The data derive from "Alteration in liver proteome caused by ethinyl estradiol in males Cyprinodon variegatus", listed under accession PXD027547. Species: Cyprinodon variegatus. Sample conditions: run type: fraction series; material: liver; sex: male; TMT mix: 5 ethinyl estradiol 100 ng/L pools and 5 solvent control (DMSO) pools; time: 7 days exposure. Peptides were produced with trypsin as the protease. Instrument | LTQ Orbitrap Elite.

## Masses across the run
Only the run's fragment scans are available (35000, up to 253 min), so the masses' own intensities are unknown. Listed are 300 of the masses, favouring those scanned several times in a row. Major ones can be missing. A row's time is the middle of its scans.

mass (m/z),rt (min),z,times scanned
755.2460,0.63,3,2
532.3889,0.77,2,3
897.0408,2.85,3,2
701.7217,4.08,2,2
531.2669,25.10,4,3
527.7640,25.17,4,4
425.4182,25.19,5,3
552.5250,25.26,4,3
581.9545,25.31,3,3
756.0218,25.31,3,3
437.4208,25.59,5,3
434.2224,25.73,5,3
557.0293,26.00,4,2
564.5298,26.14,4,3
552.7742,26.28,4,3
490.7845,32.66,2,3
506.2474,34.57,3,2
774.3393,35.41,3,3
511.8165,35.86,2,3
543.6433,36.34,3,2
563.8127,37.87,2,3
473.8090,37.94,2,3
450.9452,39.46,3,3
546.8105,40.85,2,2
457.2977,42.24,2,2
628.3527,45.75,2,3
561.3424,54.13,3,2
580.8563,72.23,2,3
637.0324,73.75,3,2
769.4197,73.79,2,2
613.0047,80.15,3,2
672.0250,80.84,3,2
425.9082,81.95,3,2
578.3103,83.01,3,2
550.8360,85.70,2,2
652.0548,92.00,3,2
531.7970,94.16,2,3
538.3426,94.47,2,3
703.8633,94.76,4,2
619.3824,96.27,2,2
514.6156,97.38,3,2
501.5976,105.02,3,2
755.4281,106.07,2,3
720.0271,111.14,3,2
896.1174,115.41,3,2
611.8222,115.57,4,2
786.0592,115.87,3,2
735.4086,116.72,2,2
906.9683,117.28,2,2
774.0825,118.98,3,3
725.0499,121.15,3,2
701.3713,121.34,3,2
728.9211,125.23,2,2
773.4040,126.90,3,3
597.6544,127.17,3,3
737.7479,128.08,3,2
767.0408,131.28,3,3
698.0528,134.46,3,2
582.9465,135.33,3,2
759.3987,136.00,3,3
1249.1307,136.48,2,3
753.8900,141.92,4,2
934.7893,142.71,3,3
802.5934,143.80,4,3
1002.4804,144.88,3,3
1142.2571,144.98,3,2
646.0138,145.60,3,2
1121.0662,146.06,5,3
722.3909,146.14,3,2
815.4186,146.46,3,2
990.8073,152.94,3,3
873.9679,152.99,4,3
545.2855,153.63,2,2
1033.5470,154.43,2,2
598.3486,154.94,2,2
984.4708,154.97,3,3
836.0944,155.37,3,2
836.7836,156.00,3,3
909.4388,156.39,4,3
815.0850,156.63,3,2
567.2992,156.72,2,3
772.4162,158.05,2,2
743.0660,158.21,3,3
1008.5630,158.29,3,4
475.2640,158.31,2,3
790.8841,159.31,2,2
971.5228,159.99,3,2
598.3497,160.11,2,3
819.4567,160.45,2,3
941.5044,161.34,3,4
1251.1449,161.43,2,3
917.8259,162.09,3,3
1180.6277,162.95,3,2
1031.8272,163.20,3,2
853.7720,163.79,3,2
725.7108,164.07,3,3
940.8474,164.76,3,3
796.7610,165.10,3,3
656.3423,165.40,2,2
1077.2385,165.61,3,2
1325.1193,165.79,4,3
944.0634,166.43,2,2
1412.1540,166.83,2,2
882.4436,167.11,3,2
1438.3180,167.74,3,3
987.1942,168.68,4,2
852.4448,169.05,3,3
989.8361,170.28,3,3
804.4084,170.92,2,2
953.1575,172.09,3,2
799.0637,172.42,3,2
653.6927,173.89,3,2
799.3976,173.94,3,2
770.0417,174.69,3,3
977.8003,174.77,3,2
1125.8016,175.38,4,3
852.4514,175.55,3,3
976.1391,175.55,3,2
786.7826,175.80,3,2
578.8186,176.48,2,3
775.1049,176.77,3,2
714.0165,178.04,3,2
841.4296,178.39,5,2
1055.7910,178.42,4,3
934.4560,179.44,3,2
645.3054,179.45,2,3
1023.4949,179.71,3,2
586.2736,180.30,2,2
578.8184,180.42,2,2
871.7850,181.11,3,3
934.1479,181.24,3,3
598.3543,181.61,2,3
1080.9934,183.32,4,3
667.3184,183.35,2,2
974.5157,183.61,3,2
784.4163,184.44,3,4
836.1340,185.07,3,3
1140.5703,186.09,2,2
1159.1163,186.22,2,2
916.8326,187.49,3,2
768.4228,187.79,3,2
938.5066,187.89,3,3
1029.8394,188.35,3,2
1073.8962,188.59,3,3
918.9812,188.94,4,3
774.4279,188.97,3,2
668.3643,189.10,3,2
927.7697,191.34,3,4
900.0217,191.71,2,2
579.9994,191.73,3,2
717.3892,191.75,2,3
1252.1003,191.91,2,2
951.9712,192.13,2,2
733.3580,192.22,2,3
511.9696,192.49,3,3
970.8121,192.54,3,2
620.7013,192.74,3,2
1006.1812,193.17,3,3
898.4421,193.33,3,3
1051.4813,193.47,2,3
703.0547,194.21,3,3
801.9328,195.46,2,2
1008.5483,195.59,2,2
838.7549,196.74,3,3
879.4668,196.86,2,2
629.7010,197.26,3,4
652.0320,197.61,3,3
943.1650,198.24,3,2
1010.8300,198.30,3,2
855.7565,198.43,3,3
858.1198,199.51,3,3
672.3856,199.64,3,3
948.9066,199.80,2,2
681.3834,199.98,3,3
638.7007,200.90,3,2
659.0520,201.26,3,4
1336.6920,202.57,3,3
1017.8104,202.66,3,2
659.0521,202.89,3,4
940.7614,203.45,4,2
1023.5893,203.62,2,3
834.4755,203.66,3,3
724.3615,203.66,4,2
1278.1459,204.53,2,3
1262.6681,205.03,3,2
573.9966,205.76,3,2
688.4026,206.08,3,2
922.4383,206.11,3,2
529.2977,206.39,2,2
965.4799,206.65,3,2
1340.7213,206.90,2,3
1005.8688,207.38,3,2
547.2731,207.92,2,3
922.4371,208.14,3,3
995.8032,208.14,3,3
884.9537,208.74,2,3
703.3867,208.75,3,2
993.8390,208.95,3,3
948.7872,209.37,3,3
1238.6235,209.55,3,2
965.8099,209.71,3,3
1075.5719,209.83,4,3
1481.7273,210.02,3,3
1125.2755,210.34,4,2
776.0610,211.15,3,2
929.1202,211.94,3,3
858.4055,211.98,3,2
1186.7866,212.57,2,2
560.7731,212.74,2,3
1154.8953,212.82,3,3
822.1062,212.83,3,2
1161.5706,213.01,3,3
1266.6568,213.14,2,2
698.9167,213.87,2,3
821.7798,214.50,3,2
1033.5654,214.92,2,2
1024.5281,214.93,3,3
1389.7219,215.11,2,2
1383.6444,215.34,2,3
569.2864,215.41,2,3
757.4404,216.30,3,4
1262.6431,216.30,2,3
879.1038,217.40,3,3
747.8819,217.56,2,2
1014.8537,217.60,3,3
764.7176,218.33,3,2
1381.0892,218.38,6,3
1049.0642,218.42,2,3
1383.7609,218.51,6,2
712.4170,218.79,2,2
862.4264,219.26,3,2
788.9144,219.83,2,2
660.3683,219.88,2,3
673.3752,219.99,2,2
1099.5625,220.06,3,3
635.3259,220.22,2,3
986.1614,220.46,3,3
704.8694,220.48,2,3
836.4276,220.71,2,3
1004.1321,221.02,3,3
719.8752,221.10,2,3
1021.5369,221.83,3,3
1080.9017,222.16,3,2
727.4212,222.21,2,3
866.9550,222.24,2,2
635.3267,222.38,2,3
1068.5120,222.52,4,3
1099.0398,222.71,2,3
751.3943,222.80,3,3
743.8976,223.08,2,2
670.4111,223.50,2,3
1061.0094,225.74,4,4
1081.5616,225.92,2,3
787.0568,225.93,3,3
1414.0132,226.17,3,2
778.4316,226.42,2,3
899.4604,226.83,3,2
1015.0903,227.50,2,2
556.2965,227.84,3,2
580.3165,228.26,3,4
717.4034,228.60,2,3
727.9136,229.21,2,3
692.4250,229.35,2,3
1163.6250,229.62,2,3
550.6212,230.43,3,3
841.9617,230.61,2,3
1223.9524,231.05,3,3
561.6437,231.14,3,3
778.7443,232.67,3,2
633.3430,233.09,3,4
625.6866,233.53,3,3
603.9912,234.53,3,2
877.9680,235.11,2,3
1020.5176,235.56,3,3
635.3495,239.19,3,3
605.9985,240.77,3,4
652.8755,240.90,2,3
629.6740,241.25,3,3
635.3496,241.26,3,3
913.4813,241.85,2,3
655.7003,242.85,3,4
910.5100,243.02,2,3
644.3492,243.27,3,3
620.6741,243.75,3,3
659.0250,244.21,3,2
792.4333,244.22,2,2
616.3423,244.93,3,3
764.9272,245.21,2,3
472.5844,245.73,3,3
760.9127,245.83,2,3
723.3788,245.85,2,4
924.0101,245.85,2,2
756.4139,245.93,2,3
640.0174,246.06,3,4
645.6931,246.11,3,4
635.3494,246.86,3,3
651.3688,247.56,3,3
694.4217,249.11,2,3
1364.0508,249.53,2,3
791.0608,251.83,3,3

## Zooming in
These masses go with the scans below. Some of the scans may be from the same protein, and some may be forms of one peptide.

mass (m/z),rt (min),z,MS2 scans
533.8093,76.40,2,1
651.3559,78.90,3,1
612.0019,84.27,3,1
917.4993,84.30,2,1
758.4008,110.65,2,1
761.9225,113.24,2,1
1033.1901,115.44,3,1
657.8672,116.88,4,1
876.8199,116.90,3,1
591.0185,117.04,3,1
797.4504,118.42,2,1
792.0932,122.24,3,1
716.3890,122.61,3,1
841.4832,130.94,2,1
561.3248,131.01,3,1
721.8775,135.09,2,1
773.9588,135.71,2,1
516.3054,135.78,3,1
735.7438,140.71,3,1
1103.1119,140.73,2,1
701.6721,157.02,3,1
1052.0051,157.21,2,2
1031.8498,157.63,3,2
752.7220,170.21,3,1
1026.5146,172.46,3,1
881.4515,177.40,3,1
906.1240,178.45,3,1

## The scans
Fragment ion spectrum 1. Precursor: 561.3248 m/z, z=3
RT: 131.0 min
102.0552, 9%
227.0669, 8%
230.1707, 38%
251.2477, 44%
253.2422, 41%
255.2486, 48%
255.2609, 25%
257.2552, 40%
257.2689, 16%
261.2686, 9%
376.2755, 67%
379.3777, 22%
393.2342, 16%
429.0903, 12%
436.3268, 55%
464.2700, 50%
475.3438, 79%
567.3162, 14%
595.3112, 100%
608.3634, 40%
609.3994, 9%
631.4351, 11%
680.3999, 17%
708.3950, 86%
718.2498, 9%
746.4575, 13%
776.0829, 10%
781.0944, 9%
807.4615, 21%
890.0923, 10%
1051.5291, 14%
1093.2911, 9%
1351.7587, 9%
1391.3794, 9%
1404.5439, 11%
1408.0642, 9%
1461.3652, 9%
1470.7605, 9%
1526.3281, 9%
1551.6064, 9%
Proposed peptide: (tmt)-YAMLVEDGVVK(tmt)
ID confidence: near certain, 99%
Peak identities:
- 102.06: imm E
- 230.17: intact tag
- 376.28: y1
- 393.23: b1
- 464.27: b2
- 475.34: y2
- 567.32: a3
- 595.31: b3
- 631.44: y4
- 680.40: a4
- 708.40: b4
- 746.46: y5
- 807.46: b5
- 1051.53: b7

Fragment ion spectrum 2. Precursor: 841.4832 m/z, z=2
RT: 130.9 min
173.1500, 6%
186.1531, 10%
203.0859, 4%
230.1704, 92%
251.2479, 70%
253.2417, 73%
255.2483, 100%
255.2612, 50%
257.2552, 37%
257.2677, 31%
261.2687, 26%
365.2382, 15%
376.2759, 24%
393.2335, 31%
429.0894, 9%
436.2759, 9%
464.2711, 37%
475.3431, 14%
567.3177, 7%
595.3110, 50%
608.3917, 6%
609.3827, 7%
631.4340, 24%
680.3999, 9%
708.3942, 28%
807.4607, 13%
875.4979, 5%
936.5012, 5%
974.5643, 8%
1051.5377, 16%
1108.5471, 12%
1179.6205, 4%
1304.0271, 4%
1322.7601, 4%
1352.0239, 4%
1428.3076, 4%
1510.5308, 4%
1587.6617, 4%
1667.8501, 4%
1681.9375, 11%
Same neutral mass as scan 1, in a different charge state and at about the same time. The peaks in common include that scan's b2, b3, b4, b5, b7, y1, y2 and y4.
Proposed peptide: (tmt)-YAMLVEDGVVK(tmt)
ID confidence: near certain, 99%
Peak identities:
- 230.17: intact tag
- 365.24: a1
- 376.28: y1
- 393.23: b1
- 436.28: a2
- 464.27: b2
- 475.34: y2
- 567.32: a3
- 595.31: b3
- 631.43: y4
- 680.40: a4
- 708.39: b4
- 807.46: b5
- 875.50: y6
- 936.50: b6
- 974.56: y7
- 1051.54: b7
- 1108.55: b8

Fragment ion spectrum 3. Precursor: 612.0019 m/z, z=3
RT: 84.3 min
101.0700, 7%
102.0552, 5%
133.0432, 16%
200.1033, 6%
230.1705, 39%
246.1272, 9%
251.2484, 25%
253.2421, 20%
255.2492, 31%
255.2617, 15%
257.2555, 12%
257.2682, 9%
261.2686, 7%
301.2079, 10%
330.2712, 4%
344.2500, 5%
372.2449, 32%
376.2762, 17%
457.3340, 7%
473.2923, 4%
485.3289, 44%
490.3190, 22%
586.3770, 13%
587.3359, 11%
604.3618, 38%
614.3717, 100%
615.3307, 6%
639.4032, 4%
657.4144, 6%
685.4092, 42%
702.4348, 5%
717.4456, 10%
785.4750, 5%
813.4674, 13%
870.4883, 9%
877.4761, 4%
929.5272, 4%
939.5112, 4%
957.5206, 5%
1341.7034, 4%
Proposed peptide: (tmt)-AALEAQGSC(cam)LNNK(tmt)
ID confidence: near certain, 99%
Peak identities:
- 101.07: imm Q
- 102.06: imm E
- 133.04: imm C(cam)
- 200.10: internal AQ
- 230.17: intact tag
- 301.21: b1
- 344.25: a2
- 372.24: b2
- 376.28: y1
- 457.33: a3
- 473.29: y2-NH3
- 485.33: b3
- 490.32: y2
- 586.38: a4
- 587.34: y3-NH3
- 604.36: y3
- 614.37: b4
- 657.41: a5
- 685.41: b5
- 717.45: y4
- 785.48: a6
- 813.47: b6
- 870.49: b7
- 877.48: y5
- 929.53: a8
- 939.51: b8-H2O
- 957.52: b8

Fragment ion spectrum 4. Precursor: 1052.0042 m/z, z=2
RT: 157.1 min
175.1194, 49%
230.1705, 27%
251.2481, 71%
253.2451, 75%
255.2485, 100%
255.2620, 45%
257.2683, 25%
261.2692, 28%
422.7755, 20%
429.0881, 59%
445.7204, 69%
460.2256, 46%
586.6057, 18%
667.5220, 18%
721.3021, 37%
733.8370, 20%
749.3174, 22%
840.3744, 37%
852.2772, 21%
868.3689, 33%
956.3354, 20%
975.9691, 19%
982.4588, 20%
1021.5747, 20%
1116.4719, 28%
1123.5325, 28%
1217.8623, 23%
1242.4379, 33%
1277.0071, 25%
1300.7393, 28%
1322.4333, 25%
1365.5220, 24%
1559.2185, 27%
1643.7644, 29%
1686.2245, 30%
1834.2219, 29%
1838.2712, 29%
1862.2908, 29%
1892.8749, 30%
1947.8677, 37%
Proposed peptide: (tmt)-DDC(cam)TFLAAFGAVSQSER
ID confidence: very likely, 90%
Peak identities:
- 175.12: y1
- 230.17: intact tag
- 460.23: b2
- 721.30: b4
- 840.37: a5
- 868.37: b5
- 1123.53: b8
- 1643.76: y15

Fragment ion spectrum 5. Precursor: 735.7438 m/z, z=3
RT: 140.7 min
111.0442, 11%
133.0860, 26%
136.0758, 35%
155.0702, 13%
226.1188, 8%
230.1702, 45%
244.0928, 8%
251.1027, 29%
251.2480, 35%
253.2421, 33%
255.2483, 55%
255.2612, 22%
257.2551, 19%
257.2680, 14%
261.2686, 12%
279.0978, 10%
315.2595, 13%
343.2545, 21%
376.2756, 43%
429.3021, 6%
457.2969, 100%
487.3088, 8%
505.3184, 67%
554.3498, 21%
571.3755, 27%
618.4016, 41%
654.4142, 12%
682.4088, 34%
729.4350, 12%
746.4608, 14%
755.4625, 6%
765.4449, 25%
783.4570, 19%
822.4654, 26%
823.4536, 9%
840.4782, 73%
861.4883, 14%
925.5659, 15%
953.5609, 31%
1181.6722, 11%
Proposed peptide: (tmt)-LNPQTGLIDYDQLEK(tmt)
ID confidence: near certain, 99%
Peak identities:
- 136.08: imm Y
- 226.12: internal PQ
- 230.17: intact tag
- 244.09: internal DQ
- 251.10: internal DY-CO
- 279.10: internal DY
- 315.26: a1
- 343.25: b1
- 376.28: y1
- 429.30: a2
- 457.30: b2
- 487.31: y2-H2O
- 505.32: y2
- 554.35: b3
- 618.40: y3
- 654.41: a4
- 682.41: b4
- 729.44: y4-NH3
- 746.46: y4
- 755.46: a5
- 765.44: b5-H2O
- 783.46: b5
- 822.47: b6-H2O
- 823.45: b6-NH3
- 840.48: b6
- 861.49: y5
- 925.57: a7
- 953.56: b7
- 1181.67: b9

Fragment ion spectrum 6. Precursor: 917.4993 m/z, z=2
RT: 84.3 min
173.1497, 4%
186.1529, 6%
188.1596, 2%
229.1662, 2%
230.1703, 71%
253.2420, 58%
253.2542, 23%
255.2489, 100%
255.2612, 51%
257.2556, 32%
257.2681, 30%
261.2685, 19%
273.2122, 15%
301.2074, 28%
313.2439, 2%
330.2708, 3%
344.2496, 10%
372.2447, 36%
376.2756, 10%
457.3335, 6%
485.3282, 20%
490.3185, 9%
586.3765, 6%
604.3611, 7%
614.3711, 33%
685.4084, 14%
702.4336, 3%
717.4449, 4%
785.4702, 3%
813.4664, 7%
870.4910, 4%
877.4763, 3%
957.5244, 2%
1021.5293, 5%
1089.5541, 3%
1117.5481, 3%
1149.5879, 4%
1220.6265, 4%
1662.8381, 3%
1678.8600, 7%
The same neutral mass as scan 3, in a different charge state and at about the same time. Shared peaks include that scan's b6, b7, b8, y1, y2, y3, y4 and y5.
Proposed peptide: (tmt)-AALEAQGSC(cam)LNNK(tmt)
ID confidence: near certain, 99%
Peak identities:
- 230.17: intact tag
- 273.21: a1
- 301.21: b1
- 344.25: a2
- 372.24: b2
- 376.28: y1
- 457.33: a3
- 485.33: b3
- 490.32: y2
- 586.38: a4
- 604.36: y3
- 614.37: b4
- 685.41: b5
- 717.44: y4
- 785.47: a6
- 813.47: b6
- 870.49: b7
- 877.48: y5
- 957.52: b8
- 1021.53: y7
- 1089.55: a9
- 1117.55: b9
- 1149.59: y8
- 1220.63: y9

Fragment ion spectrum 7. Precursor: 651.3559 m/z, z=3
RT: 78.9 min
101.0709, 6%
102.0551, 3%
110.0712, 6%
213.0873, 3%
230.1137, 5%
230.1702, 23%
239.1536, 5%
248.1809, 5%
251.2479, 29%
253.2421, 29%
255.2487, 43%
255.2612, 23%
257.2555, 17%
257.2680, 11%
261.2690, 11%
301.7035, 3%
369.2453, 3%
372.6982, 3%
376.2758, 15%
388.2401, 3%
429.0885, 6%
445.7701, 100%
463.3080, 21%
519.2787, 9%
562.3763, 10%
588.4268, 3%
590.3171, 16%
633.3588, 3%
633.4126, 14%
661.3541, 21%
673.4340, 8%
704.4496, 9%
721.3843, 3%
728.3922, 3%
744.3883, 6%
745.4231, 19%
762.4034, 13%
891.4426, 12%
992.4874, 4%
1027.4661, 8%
Proposed peptide: (tmt)-TGMAATETQQAAVSK(tmt)
ID confidence: near certain, 99%
Peak identities:
- 101.07: imm Q
- 102.06: imm E
- 230.17: intact tag
- 376.28: y1
- 388.24: b2
- 463.31: y2
- 519.28: b3
- 562.38: y3
- 590.32: b4
- 633.36: a5
- 633.41: y4
- 661.35: b5
- 704.45: y5
- 744.39: b6-H2O
- 762.40: b6
- 891.44: b7
- 992.49: b8

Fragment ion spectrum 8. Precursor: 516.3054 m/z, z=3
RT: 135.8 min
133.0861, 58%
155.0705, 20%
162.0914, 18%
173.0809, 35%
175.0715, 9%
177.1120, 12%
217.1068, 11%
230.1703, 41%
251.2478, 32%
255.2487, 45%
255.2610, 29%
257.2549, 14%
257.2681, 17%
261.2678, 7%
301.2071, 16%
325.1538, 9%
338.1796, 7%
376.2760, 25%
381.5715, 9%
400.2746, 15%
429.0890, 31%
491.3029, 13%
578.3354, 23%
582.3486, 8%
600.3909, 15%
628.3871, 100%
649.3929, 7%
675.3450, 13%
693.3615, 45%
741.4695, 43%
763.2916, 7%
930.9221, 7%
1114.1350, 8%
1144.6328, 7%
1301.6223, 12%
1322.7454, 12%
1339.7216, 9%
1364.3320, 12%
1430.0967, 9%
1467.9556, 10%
Proposed peptide: (tmt)-AVDLLLDSDK(tmt)
ID confidence: very likely, 90%
Peak identities:
- 230.17: intact tag
- 301.21: b1
- 338.18: y4-H2O++
- 376.28: y1
- 400.27: b2
- 491.30: y2
- 578.34: y3
- 600.39: a4
- 628.39: b4
- 675.35: y4-H2O
- 693.36: y4
- 741.47: b5

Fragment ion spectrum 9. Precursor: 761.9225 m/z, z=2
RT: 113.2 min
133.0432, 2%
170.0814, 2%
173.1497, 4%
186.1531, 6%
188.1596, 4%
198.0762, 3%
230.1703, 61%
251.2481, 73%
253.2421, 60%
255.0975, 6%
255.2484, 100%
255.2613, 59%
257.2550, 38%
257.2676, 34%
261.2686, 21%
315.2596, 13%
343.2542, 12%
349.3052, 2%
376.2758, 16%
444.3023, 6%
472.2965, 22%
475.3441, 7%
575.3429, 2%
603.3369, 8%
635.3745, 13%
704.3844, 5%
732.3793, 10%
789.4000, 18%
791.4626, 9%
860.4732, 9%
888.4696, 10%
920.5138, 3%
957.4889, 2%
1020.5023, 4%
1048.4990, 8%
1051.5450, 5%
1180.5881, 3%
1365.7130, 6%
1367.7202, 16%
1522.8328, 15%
Proposed peptide: (tmt)-LEMEGVC(cam)VK(tmt)
ID confidence: near certain, 99%
Peak identities:
- 133.04: imm C(cam)
- 230.17: intact tag
- 315.26: a1
- 343.25: b1
- 376.28: y1
- 444.30: a2
- 472.30: b2
- 475.34: y2
- 575.34: a3
- 603.34: b3
- 635.37: y3
- 704.38: a4
- 732.38: b4
- 789.40: b5
- 791.46: y5
- 860.47: a6
- 888.47: b6
- 920.51: y6
- 1020.50: a7
- 1048.50: b7
- 1051.55: y7
- 1180.59: y8
- 1522.83: precursor

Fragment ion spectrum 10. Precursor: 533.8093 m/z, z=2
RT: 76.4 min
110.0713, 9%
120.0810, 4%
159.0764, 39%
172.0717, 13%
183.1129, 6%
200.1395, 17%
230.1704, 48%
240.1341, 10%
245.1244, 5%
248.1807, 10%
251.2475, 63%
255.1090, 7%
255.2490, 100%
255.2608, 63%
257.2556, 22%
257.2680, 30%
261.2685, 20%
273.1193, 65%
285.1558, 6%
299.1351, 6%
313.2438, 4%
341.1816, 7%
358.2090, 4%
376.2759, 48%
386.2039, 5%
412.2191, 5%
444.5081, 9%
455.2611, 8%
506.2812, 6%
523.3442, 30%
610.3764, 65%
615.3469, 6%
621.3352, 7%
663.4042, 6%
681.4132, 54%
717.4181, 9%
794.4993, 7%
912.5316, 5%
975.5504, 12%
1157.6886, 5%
Proposed peptide: TGNLASFK(tmt)
ID confidence: near certain, 99%
Peak identities:
- 120.08: imm F
- 159.08: b2
- 230.17: intact tag
- 245.12: a3
- 255.11: b3-H2O
- 273.12: b3
- 285.16: internal GNL
- 358.21: a4
- 376.28: y1
- 386.20: b4
- 523.34: y2
- 610.38: y3
- 663.40: y4-H2O
- 681.41: y4
- 794.50: y5

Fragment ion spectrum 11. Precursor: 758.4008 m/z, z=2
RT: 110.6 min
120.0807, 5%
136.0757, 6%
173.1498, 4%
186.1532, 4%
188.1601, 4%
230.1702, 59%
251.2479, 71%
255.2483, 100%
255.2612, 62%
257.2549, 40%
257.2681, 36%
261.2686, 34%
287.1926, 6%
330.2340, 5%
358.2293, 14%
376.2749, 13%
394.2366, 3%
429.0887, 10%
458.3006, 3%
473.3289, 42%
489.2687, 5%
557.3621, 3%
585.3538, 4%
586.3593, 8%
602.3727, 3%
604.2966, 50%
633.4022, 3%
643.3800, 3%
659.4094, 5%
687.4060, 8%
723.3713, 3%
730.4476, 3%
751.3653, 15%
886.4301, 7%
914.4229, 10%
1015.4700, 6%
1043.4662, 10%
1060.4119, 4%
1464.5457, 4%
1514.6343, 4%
Proposed peptide: (tmt)-GAMDFYEPK(tmt)
ID confidence: near certain, 99%
Peak identities:
- 120.08: imm F
- 136.08: imm Y
- 230.17: intact tag
- 287.19: b1
- 330.23: a2
- 358.23: b2
- 376.27: y1
- 473.33: y2
- 489.27: b3
- 602.37: y3
- 604.30: b4
- 723.37: a5
- 751.37: b5
- 886.43: a6
- 914.42: b6
- 1015.47: a7
- 1043.47: b7

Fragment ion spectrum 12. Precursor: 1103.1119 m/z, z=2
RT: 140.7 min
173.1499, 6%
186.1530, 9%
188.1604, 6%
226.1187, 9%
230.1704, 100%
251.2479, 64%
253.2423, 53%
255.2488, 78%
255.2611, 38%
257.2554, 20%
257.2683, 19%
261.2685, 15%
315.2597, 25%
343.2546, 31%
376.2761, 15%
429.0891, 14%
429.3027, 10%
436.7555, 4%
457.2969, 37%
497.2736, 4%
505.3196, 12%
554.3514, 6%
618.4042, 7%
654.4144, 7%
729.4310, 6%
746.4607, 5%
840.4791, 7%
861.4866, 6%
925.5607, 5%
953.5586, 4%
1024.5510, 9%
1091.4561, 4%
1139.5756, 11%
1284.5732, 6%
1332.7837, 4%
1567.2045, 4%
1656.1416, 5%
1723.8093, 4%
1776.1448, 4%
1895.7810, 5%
The same neutral mass as scan 5, in a different charge state and at about the same time. Recurring here: that scan's b3, b6, b7, y1, y2, y3, y4 and y5.
Proposed peptide: (tmt)-LNPQTGLIDYDQLEK(tmt)
ID confidence: near certain, 99%
Peak identities:
- 230.17: intact tag
- 315.26: a1
- 343.25: b1
- 376.28: y1
- 429.30: a2
- 457.30: b2
- 497.27: internal PQTGL
- 505.32: y2
- 554.35: b3
- 618.40: y3
- 729.43: y4-NH3
- 746.46: y4
- 840.48: b6
- 861.49: y5
- 925.56: a7
- 953.56: b7
- 1024.55: y6
- 1139.58: y7

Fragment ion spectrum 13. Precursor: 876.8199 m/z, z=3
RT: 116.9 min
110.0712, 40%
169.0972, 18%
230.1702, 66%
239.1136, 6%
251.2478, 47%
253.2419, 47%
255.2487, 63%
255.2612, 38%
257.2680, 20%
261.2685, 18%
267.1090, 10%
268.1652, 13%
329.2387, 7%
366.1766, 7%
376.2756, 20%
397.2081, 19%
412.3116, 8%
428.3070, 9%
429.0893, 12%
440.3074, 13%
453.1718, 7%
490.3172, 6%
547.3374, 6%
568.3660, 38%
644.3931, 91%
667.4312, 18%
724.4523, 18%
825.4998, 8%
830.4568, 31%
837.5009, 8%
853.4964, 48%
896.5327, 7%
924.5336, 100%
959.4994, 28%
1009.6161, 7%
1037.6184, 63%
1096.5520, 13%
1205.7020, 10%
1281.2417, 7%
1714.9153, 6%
Proposed peptide: (tmt)-PIQVGEALPAVEVHEGEPGNK(tmt)
ID confidence: near certain, 99%
Peak identities:
- 110.07: imm H
- 169.10: internal PA
- 230.17: intact tag
- 239.11: internal HE-CO
- 267.11: internal HE
- 268.17: internal PAV
- 366.18: internal EVH
- 376.28: y1
- 397.21: internal PAVE
- 412.31: a2
- 440.31: b2
- 453.17: internal HEGE
- 490.32: y2
- 547.34: y3
- 568.37: b3
- 644.39: y4
- 667.43: b4
- 724.45: b5
- 825.50: a6
- 830.46: y6
- 853.50: b6
- 896.53: a7
- 924.53: b7
- 959.50: y7
- 1009.62: a8
- 1037.62: b8
- 1096.55: y8
- 1205.70: b10

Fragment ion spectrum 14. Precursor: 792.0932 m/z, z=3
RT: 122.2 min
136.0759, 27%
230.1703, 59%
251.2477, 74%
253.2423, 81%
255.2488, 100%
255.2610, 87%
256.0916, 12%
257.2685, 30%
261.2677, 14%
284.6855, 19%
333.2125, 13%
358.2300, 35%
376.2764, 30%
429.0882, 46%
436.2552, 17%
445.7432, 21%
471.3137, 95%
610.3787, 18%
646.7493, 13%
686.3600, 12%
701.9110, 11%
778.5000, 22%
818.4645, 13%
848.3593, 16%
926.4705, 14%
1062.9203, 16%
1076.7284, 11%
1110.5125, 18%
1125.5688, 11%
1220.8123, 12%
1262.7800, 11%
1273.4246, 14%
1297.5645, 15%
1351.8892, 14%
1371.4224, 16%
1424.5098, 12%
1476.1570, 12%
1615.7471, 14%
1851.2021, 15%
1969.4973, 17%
Proposed peptide: (tmt)-QIPPLQNAEVESNDSFK(tmt)
ID confidence: very likely, 90%
Peak identities:
- 230.17: intact tag
- 358.23: b1
- 376.28: y1
- 471.31: b2
- 610.38: y3
- 778.50: b5
- 926.47: y6

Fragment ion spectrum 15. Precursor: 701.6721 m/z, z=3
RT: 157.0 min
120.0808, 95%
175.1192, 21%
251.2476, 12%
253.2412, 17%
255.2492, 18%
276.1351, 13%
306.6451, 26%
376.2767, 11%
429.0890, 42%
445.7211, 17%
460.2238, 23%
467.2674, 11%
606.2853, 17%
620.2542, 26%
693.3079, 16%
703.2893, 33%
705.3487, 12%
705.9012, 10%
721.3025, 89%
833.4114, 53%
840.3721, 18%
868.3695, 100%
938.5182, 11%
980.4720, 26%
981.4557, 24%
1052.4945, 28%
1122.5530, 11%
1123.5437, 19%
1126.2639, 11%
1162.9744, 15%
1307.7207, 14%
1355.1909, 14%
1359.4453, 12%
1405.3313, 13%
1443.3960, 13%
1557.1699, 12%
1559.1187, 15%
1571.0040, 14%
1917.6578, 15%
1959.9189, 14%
Same neutral mass as scan 4, at another charge and at about the same time. Shared peaks include that scan's b2, b4, b5 and y1.
Proposed peptide: (tmt)-DDC(cam)TFLAAFGAVSQSER
ID confidence: near certain, 99%
Peak identities:
- 120.08: imm F
- 175.12: y1
- 276.14: internal AFG
- 460.22: b2
- 606.29: y5
- 620.25: b3
- 693.31: a4
- 703.29: b4-H2O
- 705.35: y6
- 721.30: b4
- 833.41: y8
- 840.37: a5
- 868.37: b5
- 980.47: y9
- 981.46: b6
- 1052.49: b7
- 1122.55: y11

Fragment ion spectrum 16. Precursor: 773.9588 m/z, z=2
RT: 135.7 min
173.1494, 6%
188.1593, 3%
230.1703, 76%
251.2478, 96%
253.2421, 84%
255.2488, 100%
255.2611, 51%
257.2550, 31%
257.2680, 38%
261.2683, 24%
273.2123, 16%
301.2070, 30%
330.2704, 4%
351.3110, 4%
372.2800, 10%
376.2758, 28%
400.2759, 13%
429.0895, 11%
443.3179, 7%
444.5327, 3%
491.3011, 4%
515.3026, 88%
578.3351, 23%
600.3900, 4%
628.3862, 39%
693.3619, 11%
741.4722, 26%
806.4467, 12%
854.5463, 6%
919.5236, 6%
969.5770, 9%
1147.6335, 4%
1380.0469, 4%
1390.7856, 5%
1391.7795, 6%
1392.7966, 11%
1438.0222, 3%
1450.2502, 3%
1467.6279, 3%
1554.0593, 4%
The same neutral mass as scan 8, at another charge and at about the same time. Recurring here: scan 8's b1, b2, b4, b5, y1, y2, y3 and y4.
Proposed peptide: (tmt)-AVDLLLDSDK(tmt)
ID confidence: near certain, 99%
Peak identities:
- 230.17: intact tag
- 273.21: a1
- 301.21: b1
- 372.28: a2
- 376.28: y1
- 400.28: b2
- 491.30: y2
- 515.30: b3
- 578.34: y3
- 600.39: a4
- 628.39: b4
- 693.36: y4
- 741.47: b5
- 806.45: y5
- 854.55: b6
- 919.52: y6
- 969.58: b7
- 1147.63: y8

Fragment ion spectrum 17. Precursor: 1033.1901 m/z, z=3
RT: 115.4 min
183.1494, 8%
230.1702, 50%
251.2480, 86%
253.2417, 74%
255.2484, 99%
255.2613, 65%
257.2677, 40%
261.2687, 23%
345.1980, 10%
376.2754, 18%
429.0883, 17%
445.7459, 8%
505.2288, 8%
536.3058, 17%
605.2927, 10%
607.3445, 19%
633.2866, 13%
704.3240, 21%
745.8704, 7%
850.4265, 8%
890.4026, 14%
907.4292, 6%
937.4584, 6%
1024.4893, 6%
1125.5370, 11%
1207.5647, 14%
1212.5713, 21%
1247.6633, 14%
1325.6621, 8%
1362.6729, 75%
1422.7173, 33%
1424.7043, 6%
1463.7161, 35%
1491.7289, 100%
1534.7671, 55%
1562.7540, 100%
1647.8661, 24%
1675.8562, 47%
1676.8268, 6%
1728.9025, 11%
Proposed peptide: (tmt)-DC(cam)QAWK(tmt)DEALPLSTSSNEAC(cam)K(tmt)
ID confidence: near certain, 99%
Peak identities:
- 230.17: intact tag
- 345.20: b1
- 376.28: y1
- 505.23: b2
- 536.31: y2
- 605.29: a3
- 607.34: y3
- 633.29: b3
- 704.32: b4
- 850.43: y5
- 890.40: b5
- 937.46: y6
- 1024.49: y7
- 1125.54: y8
- 1212.57: y9
- 1247.66: b6
- 1325.66: y10
- 1362.67: b7
- 1422.72: y11
- 1491.73: b8
- 1534.77: a9
- 1562.75: b9
- 1647.87: a10
- 1675.86: b10

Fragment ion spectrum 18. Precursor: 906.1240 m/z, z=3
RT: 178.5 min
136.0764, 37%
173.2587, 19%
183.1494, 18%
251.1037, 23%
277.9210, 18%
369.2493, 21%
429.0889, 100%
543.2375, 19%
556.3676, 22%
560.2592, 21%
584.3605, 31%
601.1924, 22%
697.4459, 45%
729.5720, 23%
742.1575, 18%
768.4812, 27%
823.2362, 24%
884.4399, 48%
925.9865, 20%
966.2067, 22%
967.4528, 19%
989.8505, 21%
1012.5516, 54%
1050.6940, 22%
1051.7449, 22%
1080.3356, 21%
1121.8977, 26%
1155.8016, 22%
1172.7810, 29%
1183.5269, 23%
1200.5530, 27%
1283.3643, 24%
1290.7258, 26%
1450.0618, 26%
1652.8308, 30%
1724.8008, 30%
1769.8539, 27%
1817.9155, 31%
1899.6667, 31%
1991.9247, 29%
Proposed peptide: (tmt)-GPTVLAEDYLDIMGQPINPQC(cam)R
ID confidence: very likely, 90%
Peak identities:
- 136.08: imm Y
- 543.24: y4-NH3
- 556.37: a4
- 560.26: y4
- 584.36: b4
- 697.45: b5
- 768.48: b6
- 884.44: y7
- 1012.55: b8
- 1183.53: y10-NH3
- 1200.55: y10

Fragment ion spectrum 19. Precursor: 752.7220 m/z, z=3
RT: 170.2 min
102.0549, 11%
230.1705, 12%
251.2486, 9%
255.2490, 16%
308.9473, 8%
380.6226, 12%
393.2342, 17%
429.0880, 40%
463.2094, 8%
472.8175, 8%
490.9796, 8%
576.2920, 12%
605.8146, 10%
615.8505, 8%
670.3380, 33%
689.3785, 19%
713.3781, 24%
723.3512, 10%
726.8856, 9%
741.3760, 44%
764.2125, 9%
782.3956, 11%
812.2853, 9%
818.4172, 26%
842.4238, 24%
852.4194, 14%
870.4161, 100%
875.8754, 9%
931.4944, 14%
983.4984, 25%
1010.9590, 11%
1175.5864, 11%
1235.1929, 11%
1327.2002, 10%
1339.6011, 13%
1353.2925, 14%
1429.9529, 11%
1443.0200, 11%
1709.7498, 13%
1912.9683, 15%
Proposed peptide: (tmt)-YYGGAEIVDQIELLC(cam)QR
ID confidence: near certain, 99%
Peak identities:
- 102.05: imm E
- 230.17: intact tag
- 393.23: b1
- 463.21: y3
- 576.29: y4
- 670.34: b4
- 689.38: y5
- 713.38: a5
- 741.38: b5
- 818.42: y6
- 842.42: y15-NH3++
- 852.42: b6-H2O
- 870.42: b6
- 931.49: y7
- 983.50: b7

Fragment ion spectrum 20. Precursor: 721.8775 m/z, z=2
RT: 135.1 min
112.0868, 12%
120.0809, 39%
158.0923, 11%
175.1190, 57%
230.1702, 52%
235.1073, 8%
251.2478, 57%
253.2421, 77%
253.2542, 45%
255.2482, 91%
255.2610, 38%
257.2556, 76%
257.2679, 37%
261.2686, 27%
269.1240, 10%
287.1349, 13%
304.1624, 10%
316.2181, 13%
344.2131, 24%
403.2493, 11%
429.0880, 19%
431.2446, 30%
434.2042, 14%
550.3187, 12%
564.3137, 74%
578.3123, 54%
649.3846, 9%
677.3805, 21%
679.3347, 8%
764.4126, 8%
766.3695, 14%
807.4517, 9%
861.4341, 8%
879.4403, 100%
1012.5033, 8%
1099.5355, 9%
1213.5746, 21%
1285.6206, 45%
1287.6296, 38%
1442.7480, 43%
Proposed peptide: (tmt)-NSFVSDIFER
ID confidence: near certain, 99%
Peak identities:
- 112.09: imm R-NH3
- 120.08: imm F
- 158.09: y1-NH3
- 175.12: y1
- 230.17: intact tag
- 235.11: internal SF
- 287.13: y2-NH3
- 304.16: y2
- 316.22: a1
- 344.21: b1
- 403.25: a2
- 431.24: b2
- 434.20: y3-NH3
- 550.32: a3
- 564.31: y4
- 578.31: b3
- 649.38: a4
- 677.38: b4
- 679.33: y5
- 764.41: b5
- 766.37: y6
- 861.43: b6-H2O
- 879.44: b6
- 1012.50: y8
- 1099.54: y9
- 1442.75: precursor

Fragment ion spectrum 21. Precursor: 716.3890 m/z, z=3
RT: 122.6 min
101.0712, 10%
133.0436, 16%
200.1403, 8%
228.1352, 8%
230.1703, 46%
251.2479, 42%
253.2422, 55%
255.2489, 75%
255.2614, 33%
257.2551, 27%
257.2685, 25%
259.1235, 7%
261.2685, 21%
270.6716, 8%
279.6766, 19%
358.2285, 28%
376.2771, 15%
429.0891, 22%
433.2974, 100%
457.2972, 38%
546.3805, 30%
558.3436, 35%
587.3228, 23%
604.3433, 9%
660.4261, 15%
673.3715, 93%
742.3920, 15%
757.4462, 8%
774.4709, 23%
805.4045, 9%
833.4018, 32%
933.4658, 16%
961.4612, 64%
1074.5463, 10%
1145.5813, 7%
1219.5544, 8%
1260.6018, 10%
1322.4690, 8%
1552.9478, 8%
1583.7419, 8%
Proposed peptide: (tmt)-QVTDC(cam)QLADLNNIGK(tmt)
ID confidence: near certain, 99%
Peak identities:
- 101.07: imm Q
- 133.04: imm C(cam)
- 200.14: internal LN-CO
- 228.14: internal LN
- 230.17: intact tag
- 358.23: b1
- 376.28: y1
- 433.30: y2
- 457.30: b2
- 546.38: y3
- 558.34: b3
- 660.43: y4
- 673.37: b4
- 757.45: y5-NH3
- 774.47: y5
- 805.40: a5
- 833.40: b5
- 933.47: a6
- 961.46: b6
- 1074.55: b7
- 1145.58: b8
- 1260.60: b9

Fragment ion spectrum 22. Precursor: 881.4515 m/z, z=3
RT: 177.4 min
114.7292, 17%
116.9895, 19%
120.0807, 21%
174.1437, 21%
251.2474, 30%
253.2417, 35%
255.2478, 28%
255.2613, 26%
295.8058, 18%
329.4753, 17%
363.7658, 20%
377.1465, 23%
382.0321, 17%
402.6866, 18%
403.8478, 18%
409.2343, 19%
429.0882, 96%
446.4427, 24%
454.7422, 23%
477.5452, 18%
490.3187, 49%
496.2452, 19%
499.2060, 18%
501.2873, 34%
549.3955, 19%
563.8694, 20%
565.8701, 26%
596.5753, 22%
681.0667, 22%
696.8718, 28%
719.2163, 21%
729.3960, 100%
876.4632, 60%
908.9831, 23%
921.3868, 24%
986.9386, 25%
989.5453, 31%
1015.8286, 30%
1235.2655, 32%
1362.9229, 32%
Proposed peptide: (tmt)-AAELDFLQFNDLAC(cam)ESVGGK(tmt)
ID confidence: likely, 65%
Peak identities:
- 120.08: imm F
- 377.15: internal FND
- 490.32: y3
- 501.29: b3
- 729.40: b5
- 876.46: b6
- 989.55: b7

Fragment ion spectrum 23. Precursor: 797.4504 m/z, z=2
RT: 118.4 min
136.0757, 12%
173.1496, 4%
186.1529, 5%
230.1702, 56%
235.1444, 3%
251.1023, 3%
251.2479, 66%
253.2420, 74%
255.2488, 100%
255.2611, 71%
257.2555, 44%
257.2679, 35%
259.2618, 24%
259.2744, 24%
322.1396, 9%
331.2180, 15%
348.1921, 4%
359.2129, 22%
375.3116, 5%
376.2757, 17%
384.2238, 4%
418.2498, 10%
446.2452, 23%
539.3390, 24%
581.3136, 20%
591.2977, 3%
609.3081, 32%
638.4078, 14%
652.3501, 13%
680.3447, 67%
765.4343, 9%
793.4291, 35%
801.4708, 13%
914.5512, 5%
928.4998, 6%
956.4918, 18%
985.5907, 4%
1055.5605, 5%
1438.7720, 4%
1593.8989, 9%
Proposed peptide: (tmt)-ESYAIYVYK(tmt)
ID confidence: near certain, 99%
Peak identities:
- 136.08: imm Y
- 230.17: intact tag
- 322.14: internal SYA
- 331.22: a1
- 348.19: internal YAI
- 359.21: b1
- 376.28: y1
- 418.25: a2
- 446.25: b2
- 539.34: y2
- 581.31: a3
- 591.30: b3-H2O
- 609.31: b3
- 638.41: y3
- 652.35: a4
- 680.34: b4
- 765.43: a5
- 793.43: b5
- 801.47: y4
- 914.55: y5
- 928.50: a6
- 956.49: b6
- 985.59: y6
- 1055.56: b7
- 1593.90: precursor

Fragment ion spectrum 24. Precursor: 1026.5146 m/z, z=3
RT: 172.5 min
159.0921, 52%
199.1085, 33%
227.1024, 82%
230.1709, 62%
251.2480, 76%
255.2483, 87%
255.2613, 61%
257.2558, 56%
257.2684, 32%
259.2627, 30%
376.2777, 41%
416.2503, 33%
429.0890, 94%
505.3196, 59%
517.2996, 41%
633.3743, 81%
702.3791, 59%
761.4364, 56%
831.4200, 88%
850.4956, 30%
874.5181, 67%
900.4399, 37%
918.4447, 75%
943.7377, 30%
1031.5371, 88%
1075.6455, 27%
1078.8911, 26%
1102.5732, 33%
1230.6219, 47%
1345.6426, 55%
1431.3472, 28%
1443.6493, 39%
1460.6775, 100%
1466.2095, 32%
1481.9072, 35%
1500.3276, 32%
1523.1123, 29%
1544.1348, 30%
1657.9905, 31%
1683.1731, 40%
Proposed peptide: (tmt)-WTGQESLAQDDPEMWSLLQQEK(tmt)
ID confidence: near certain, 99%
Peak identities:
- 159.09: imm W
- 199.11: internal PE-CO
- 227.10: internal PE
- 230.17: intact tag
- 376.28: y1
- 416.25: b1
- 505.32: y2
- 517.30: b2
- 633.37: y3
- 702.38: b4
- 761.44: y4
- 831.42: b5
- 874.52: y5
- 900.44: b6-H2O
- 918.44: b6
- 1031.54: b7
- 1102.57: b8
- 1230.62: b9
- 1345.64: b10
- 1443.65: b11-NH3
- 1460.68: b11

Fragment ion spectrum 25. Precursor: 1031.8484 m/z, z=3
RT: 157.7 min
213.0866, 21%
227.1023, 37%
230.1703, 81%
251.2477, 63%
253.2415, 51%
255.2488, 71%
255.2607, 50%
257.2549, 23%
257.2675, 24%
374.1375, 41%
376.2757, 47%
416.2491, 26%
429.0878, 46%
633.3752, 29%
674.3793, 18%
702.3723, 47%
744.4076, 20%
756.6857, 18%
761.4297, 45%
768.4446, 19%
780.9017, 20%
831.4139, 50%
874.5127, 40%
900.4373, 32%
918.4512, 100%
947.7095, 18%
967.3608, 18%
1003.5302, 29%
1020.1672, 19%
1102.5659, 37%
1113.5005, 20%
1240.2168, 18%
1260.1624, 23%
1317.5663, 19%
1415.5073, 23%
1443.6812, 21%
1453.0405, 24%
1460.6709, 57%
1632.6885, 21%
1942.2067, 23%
Compared with scan 24, this peptide measures about 16.00 Da heavier. Recurring here: scan 24's b5, b6, b8, b11, y1, y3, y4 and y5.
Proposed peptide: (tmt)-WTGQESLAQDDPEM(ox)WSLLQQEK(tmt)
ID confidence: very likely, 90%
Peak identities:
- 230.17: intact tag
- 374.14: internal PEM(ox)
- 376.28: y1
- 416.25: b1
- 633.38: y3
- 674.38: a4
- 702.37: b4
- 744.41: y4-NH3
- 761.43: y4
- 831.41: b5
- 874.51: y5
- 900.44: b6-H2O
- 918.45: b6
- 1102.57: b8
- 1460.67: b11

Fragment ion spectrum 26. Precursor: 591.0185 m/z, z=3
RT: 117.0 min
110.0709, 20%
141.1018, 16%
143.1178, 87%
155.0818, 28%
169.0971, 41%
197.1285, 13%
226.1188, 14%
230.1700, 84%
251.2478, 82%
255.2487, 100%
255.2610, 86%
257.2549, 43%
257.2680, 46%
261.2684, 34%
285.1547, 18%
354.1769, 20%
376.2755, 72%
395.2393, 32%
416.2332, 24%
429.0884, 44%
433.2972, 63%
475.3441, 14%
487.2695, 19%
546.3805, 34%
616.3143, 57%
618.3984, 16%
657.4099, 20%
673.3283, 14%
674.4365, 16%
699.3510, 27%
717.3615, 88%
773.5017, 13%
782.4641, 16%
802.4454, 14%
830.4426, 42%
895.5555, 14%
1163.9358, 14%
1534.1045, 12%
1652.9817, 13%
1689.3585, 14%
Proposed peptide: (tmt)-ADAETLPAVQIGK(tmt)
ID confidence: near certain, 99%
Peak identities:
- 230.17: intact tag
- 376.28: y1
- 416.23: b2
- 433.30: y2
- 487.27: b3
- 546.38: y3
- 616.31: b4
- 657.41: y4-NH3
- 674.44: y4
- 699.35: b5-H2O
- 717.36: b5
- 773.50: y5
- 802.45: a6
- 830.44: b6

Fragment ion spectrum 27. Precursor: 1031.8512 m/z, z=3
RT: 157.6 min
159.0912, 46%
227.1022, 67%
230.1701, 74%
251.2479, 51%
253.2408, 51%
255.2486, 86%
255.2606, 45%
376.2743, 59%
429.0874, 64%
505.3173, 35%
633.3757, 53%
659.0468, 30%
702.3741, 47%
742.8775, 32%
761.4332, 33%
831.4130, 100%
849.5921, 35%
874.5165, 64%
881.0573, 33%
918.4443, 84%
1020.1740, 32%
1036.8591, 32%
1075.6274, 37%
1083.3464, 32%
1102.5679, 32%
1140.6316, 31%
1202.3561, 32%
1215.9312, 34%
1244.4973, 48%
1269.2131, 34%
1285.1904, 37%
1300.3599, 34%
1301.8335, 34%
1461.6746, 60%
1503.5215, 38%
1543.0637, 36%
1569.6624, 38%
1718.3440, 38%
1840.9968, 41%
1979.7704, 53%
Same precursor as scan 25 and at about the same time. Recurring here: that scan's b4, b5, b6, b8, y1, y3, y4 and y5.
Proposed peptide: (tmt)-WTGQESLAQDDPEM(ox)WSLLQQEK(tmt)
ID confidence: very likely, 90%
Peak identities:
- 159.09: imm W
- 230.17: intact tag
- 376.27: y1
- 505.32: y2
- 633.38: y3
- 702.37: b4
- 761.43: y4
- 831.41: b5
- 874.52: y5
- 918.44: b6
- 1102.57: b8

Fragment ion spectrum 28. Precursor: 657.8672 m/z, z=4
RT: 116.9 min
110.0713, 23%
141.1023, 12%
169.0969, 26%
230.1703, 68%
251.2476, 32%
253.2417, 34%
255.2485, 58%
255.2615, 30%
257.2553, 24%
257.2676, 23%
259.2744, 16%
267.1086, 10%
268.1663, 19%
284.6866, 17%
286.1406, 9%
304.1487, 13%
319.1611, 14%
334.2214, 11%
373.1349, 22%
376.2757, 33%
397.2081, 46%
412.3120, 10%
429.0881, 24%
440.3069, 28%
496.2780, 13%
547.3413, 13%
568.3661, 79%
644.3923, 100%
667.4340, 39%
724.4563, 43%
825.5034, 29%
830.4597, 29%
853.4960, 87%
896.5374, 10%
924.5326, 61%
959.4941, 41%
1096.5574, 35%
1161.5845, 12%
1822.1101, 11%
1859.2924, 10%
Same neutral mass as scan 13, in a different charge state and at about the same time. Recurring here: that scan's b6, b7, y1, y3, y4, y6, y7 and y8.
Proposed peptide: (tmt)-PIQVGEALPAVEVHEGEPGNK(tmt)
ID confidence: near certain, 99%
Peak identities:
- 110.07: imm H
- 141.10: internal PA-CO
- 169.10: internal PA
- 230.17: intact tag
- 267.11: internal HE
- 268.17: internal PAV
- 286.14: internal VGE
- 376.28: y1
- 397.21: internal PAVE
- 412.31: a2
- 440.31: b2
- 496.28: internal PAVEV
- 547.34: y3
- 568.37: b3
- 644.39: y4
- 667.43: b4
- 724.46: b5
- 825.50: a6
- 830.46: y6
- 853.50: b6
- 896.54: a7
- 924.53: b7
- 959.49: y7
- 1096.56: y8

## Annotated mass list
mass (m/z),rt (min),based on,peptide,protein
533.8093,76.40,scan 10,TGNLASFK(tmt),Serine hydroxymethyltransferase (A0A3Q2C8F6)
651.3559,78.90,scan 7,(tmt)-TGMAATETQQAAVSK(tmt),Allantoate amidinohydrolase (A0A3Q2G6C7)
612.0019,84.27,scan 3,(tmt)-AALEAQGSC(cam)LNNK(tmt),Serine hydroxymethyltransferase (A0A3Q2C8F6)
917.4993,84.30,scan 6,(tmt)-AALEAQGSC(cam)LNNK(tmt),Serine hydroxymethyltransferase (A0A3Q2C8F6)
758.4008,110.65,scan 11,(tmt)-GAMDFYEPK(tmt),3'-phosphoadenosine 5'-phosphosulfate synthase 1 (A0A3Q2FDV2)
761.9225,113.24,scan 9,(tmt)-LEMEGVC(cam)VK(tmt),Tetratricopeptide repeat protein 38 (A0A3Q2E5S9)
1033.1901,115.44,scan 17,(tmt)-DC(cam)QAWK(tmt)DEALPLSTSSNEAC(cam)K(tmt),Tetratricopeptide repeat protein 38 (A0A3Q2E5S9)
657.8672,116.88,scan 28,(tmt)-PIQVGEALPAVEVHEGEPGNK(tmt),Peroxiredoxin-5 (A0A3Q2E111)
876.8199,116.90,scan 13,(tmt)-PIQVGEALPAVEVHEGEPGNK(tmt),Peroxiredoxin-5 (A0A3Q2E111)
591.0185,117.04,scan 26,(tmt)-ADAETLPAVQIGK(tmt),3'-phosphoadenosine 5'-phosphosulfate synthase 1 (A0A3Q2FDV2)
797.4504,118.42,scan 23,(tmt)-ESYAIYVYK(tmt),Histone H2B (A0A3Q2CE71)
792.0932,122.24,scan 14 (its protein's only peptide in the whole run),(tmt)-QIPPLQNAEVESNDSFK(tmt),"RAB31, member RAS oncogene family (A0A3Q2CCJ0) (rests on one peptide)"
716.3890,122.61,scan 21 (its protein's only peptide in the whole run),(tmt)-QVTDC(cam)QLADLNNIGK(tmt),Cytosol aminopeptidase (A0A3Q2CQQ2) (rests on one peptide)
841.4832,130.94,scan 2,(tmt)-YAMLVEDGVVK(tmt),Peroxiredoxin-5 (A0A3Q2E111)
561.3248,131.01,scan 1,(tmt)-YAMLVEDGVVK(tmt),Peroxiredoxin-5 (A0A3Q2E111)
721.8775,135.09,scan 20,(tmt)-NSFVSDIFER,Histone H2B (A0A3Q2CE71)
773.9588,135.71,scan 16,(tmt)-AVDLLLDSDK(tmt),Peroxiredoxin-5 (A0A3Q2E111)
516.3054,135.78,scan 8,(tmt)-AVDLLLDSDK(tmt),Peroxiredoxin-5 (A0A3Q2E111)
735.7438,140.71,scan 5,(tmt)-LNPQTGLIDYDQLEK(tmt),Serine hydroxymethyltransferase (A0A3Q2C8F6)
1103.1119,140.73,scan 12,(tmt)-LNPQTGLIDYDQLEK(tmt),Serine hydroxymethyltransferase (A0A3Q2C8F6)
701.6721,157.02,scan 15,(tmt)-DDC(cam)TFLAAFGAVSQSER,Endoplasmic reticulum protein 44 (A0A3Q2GFW5)
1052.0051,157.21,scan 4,(tmt)-DDC(cam)TFLAAFGAVSQSER,Endoplasmic reticulum protein 44 (A0A3Q2GFW5)
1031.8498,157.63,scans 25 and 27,(tmt)-WTGQESLAQDDPEM(ox)WSLLQQEK(tmt),Serine hydroxymethyltransferase (A0A3Q2C8F6)
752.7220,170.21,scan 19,(tmt)-YYGGAEIVDQIELLC(cam)QR,Serine hydroxymethyltransferase (A0A3Q2C8F6)
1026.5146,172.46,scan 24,(tmt)-WTGQESLAQDDPEMWSLLQQEK(tmt),Serine hydroxymethyltransferase (A0A3Q2C8F6)
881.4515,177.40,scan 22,(tmt)-AAELDFLQFNDLAC(cam)ESVGGK(tmt) (uncertain),"Allantoate amidinohydrolase (A0A3Q2G6C7), if the peptide is right"
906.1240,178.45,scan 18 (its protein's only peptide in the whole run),(tmt)-GPTVLAEDYLDIMGQPINPQC(cam)R,Vacuolar proton pump subunit B (A0A3Q2CKI8) (rests on one peptide)

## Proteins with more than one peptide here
- Scans 1, 2, 8, 13, 16 and 28: 3 peptides of Peroxiredoxin-5 (A0A3Q2E111). These scans cover residues 30-50, 135-144 and 157-167 of its 190 residues.
- Scans 3, 5, 6, 10, 12, 19, 24, 25 and 27: 5 peptides of Serine hydroxymethyltransferase (A0A3Q2C8F6). These scans cover residues 71-92, 111-123, 133-149, 225-239 and 489-496 of its 531 residues.
- Scans 9 and 17: 2 peptides of Tetratricopeptide repeat protein 38 (A0A3Q2E5S9). These scans cover residues 8-28 and 301-309 of its 466 residues.
- Scans 11 and 26: 2 peptides of 3'-phosphoadenosine 5'-phosphosulfate synthase 1 (A0A3Q2FDV2). These scans cover residues 249-261 and 570-578 of its 624 residues.
- Scans 20 and 23: 2 peptides of Histone H2B (A0A3Q2CE71). These scans cover residues 49-57 and 77-86 of its 139 residues.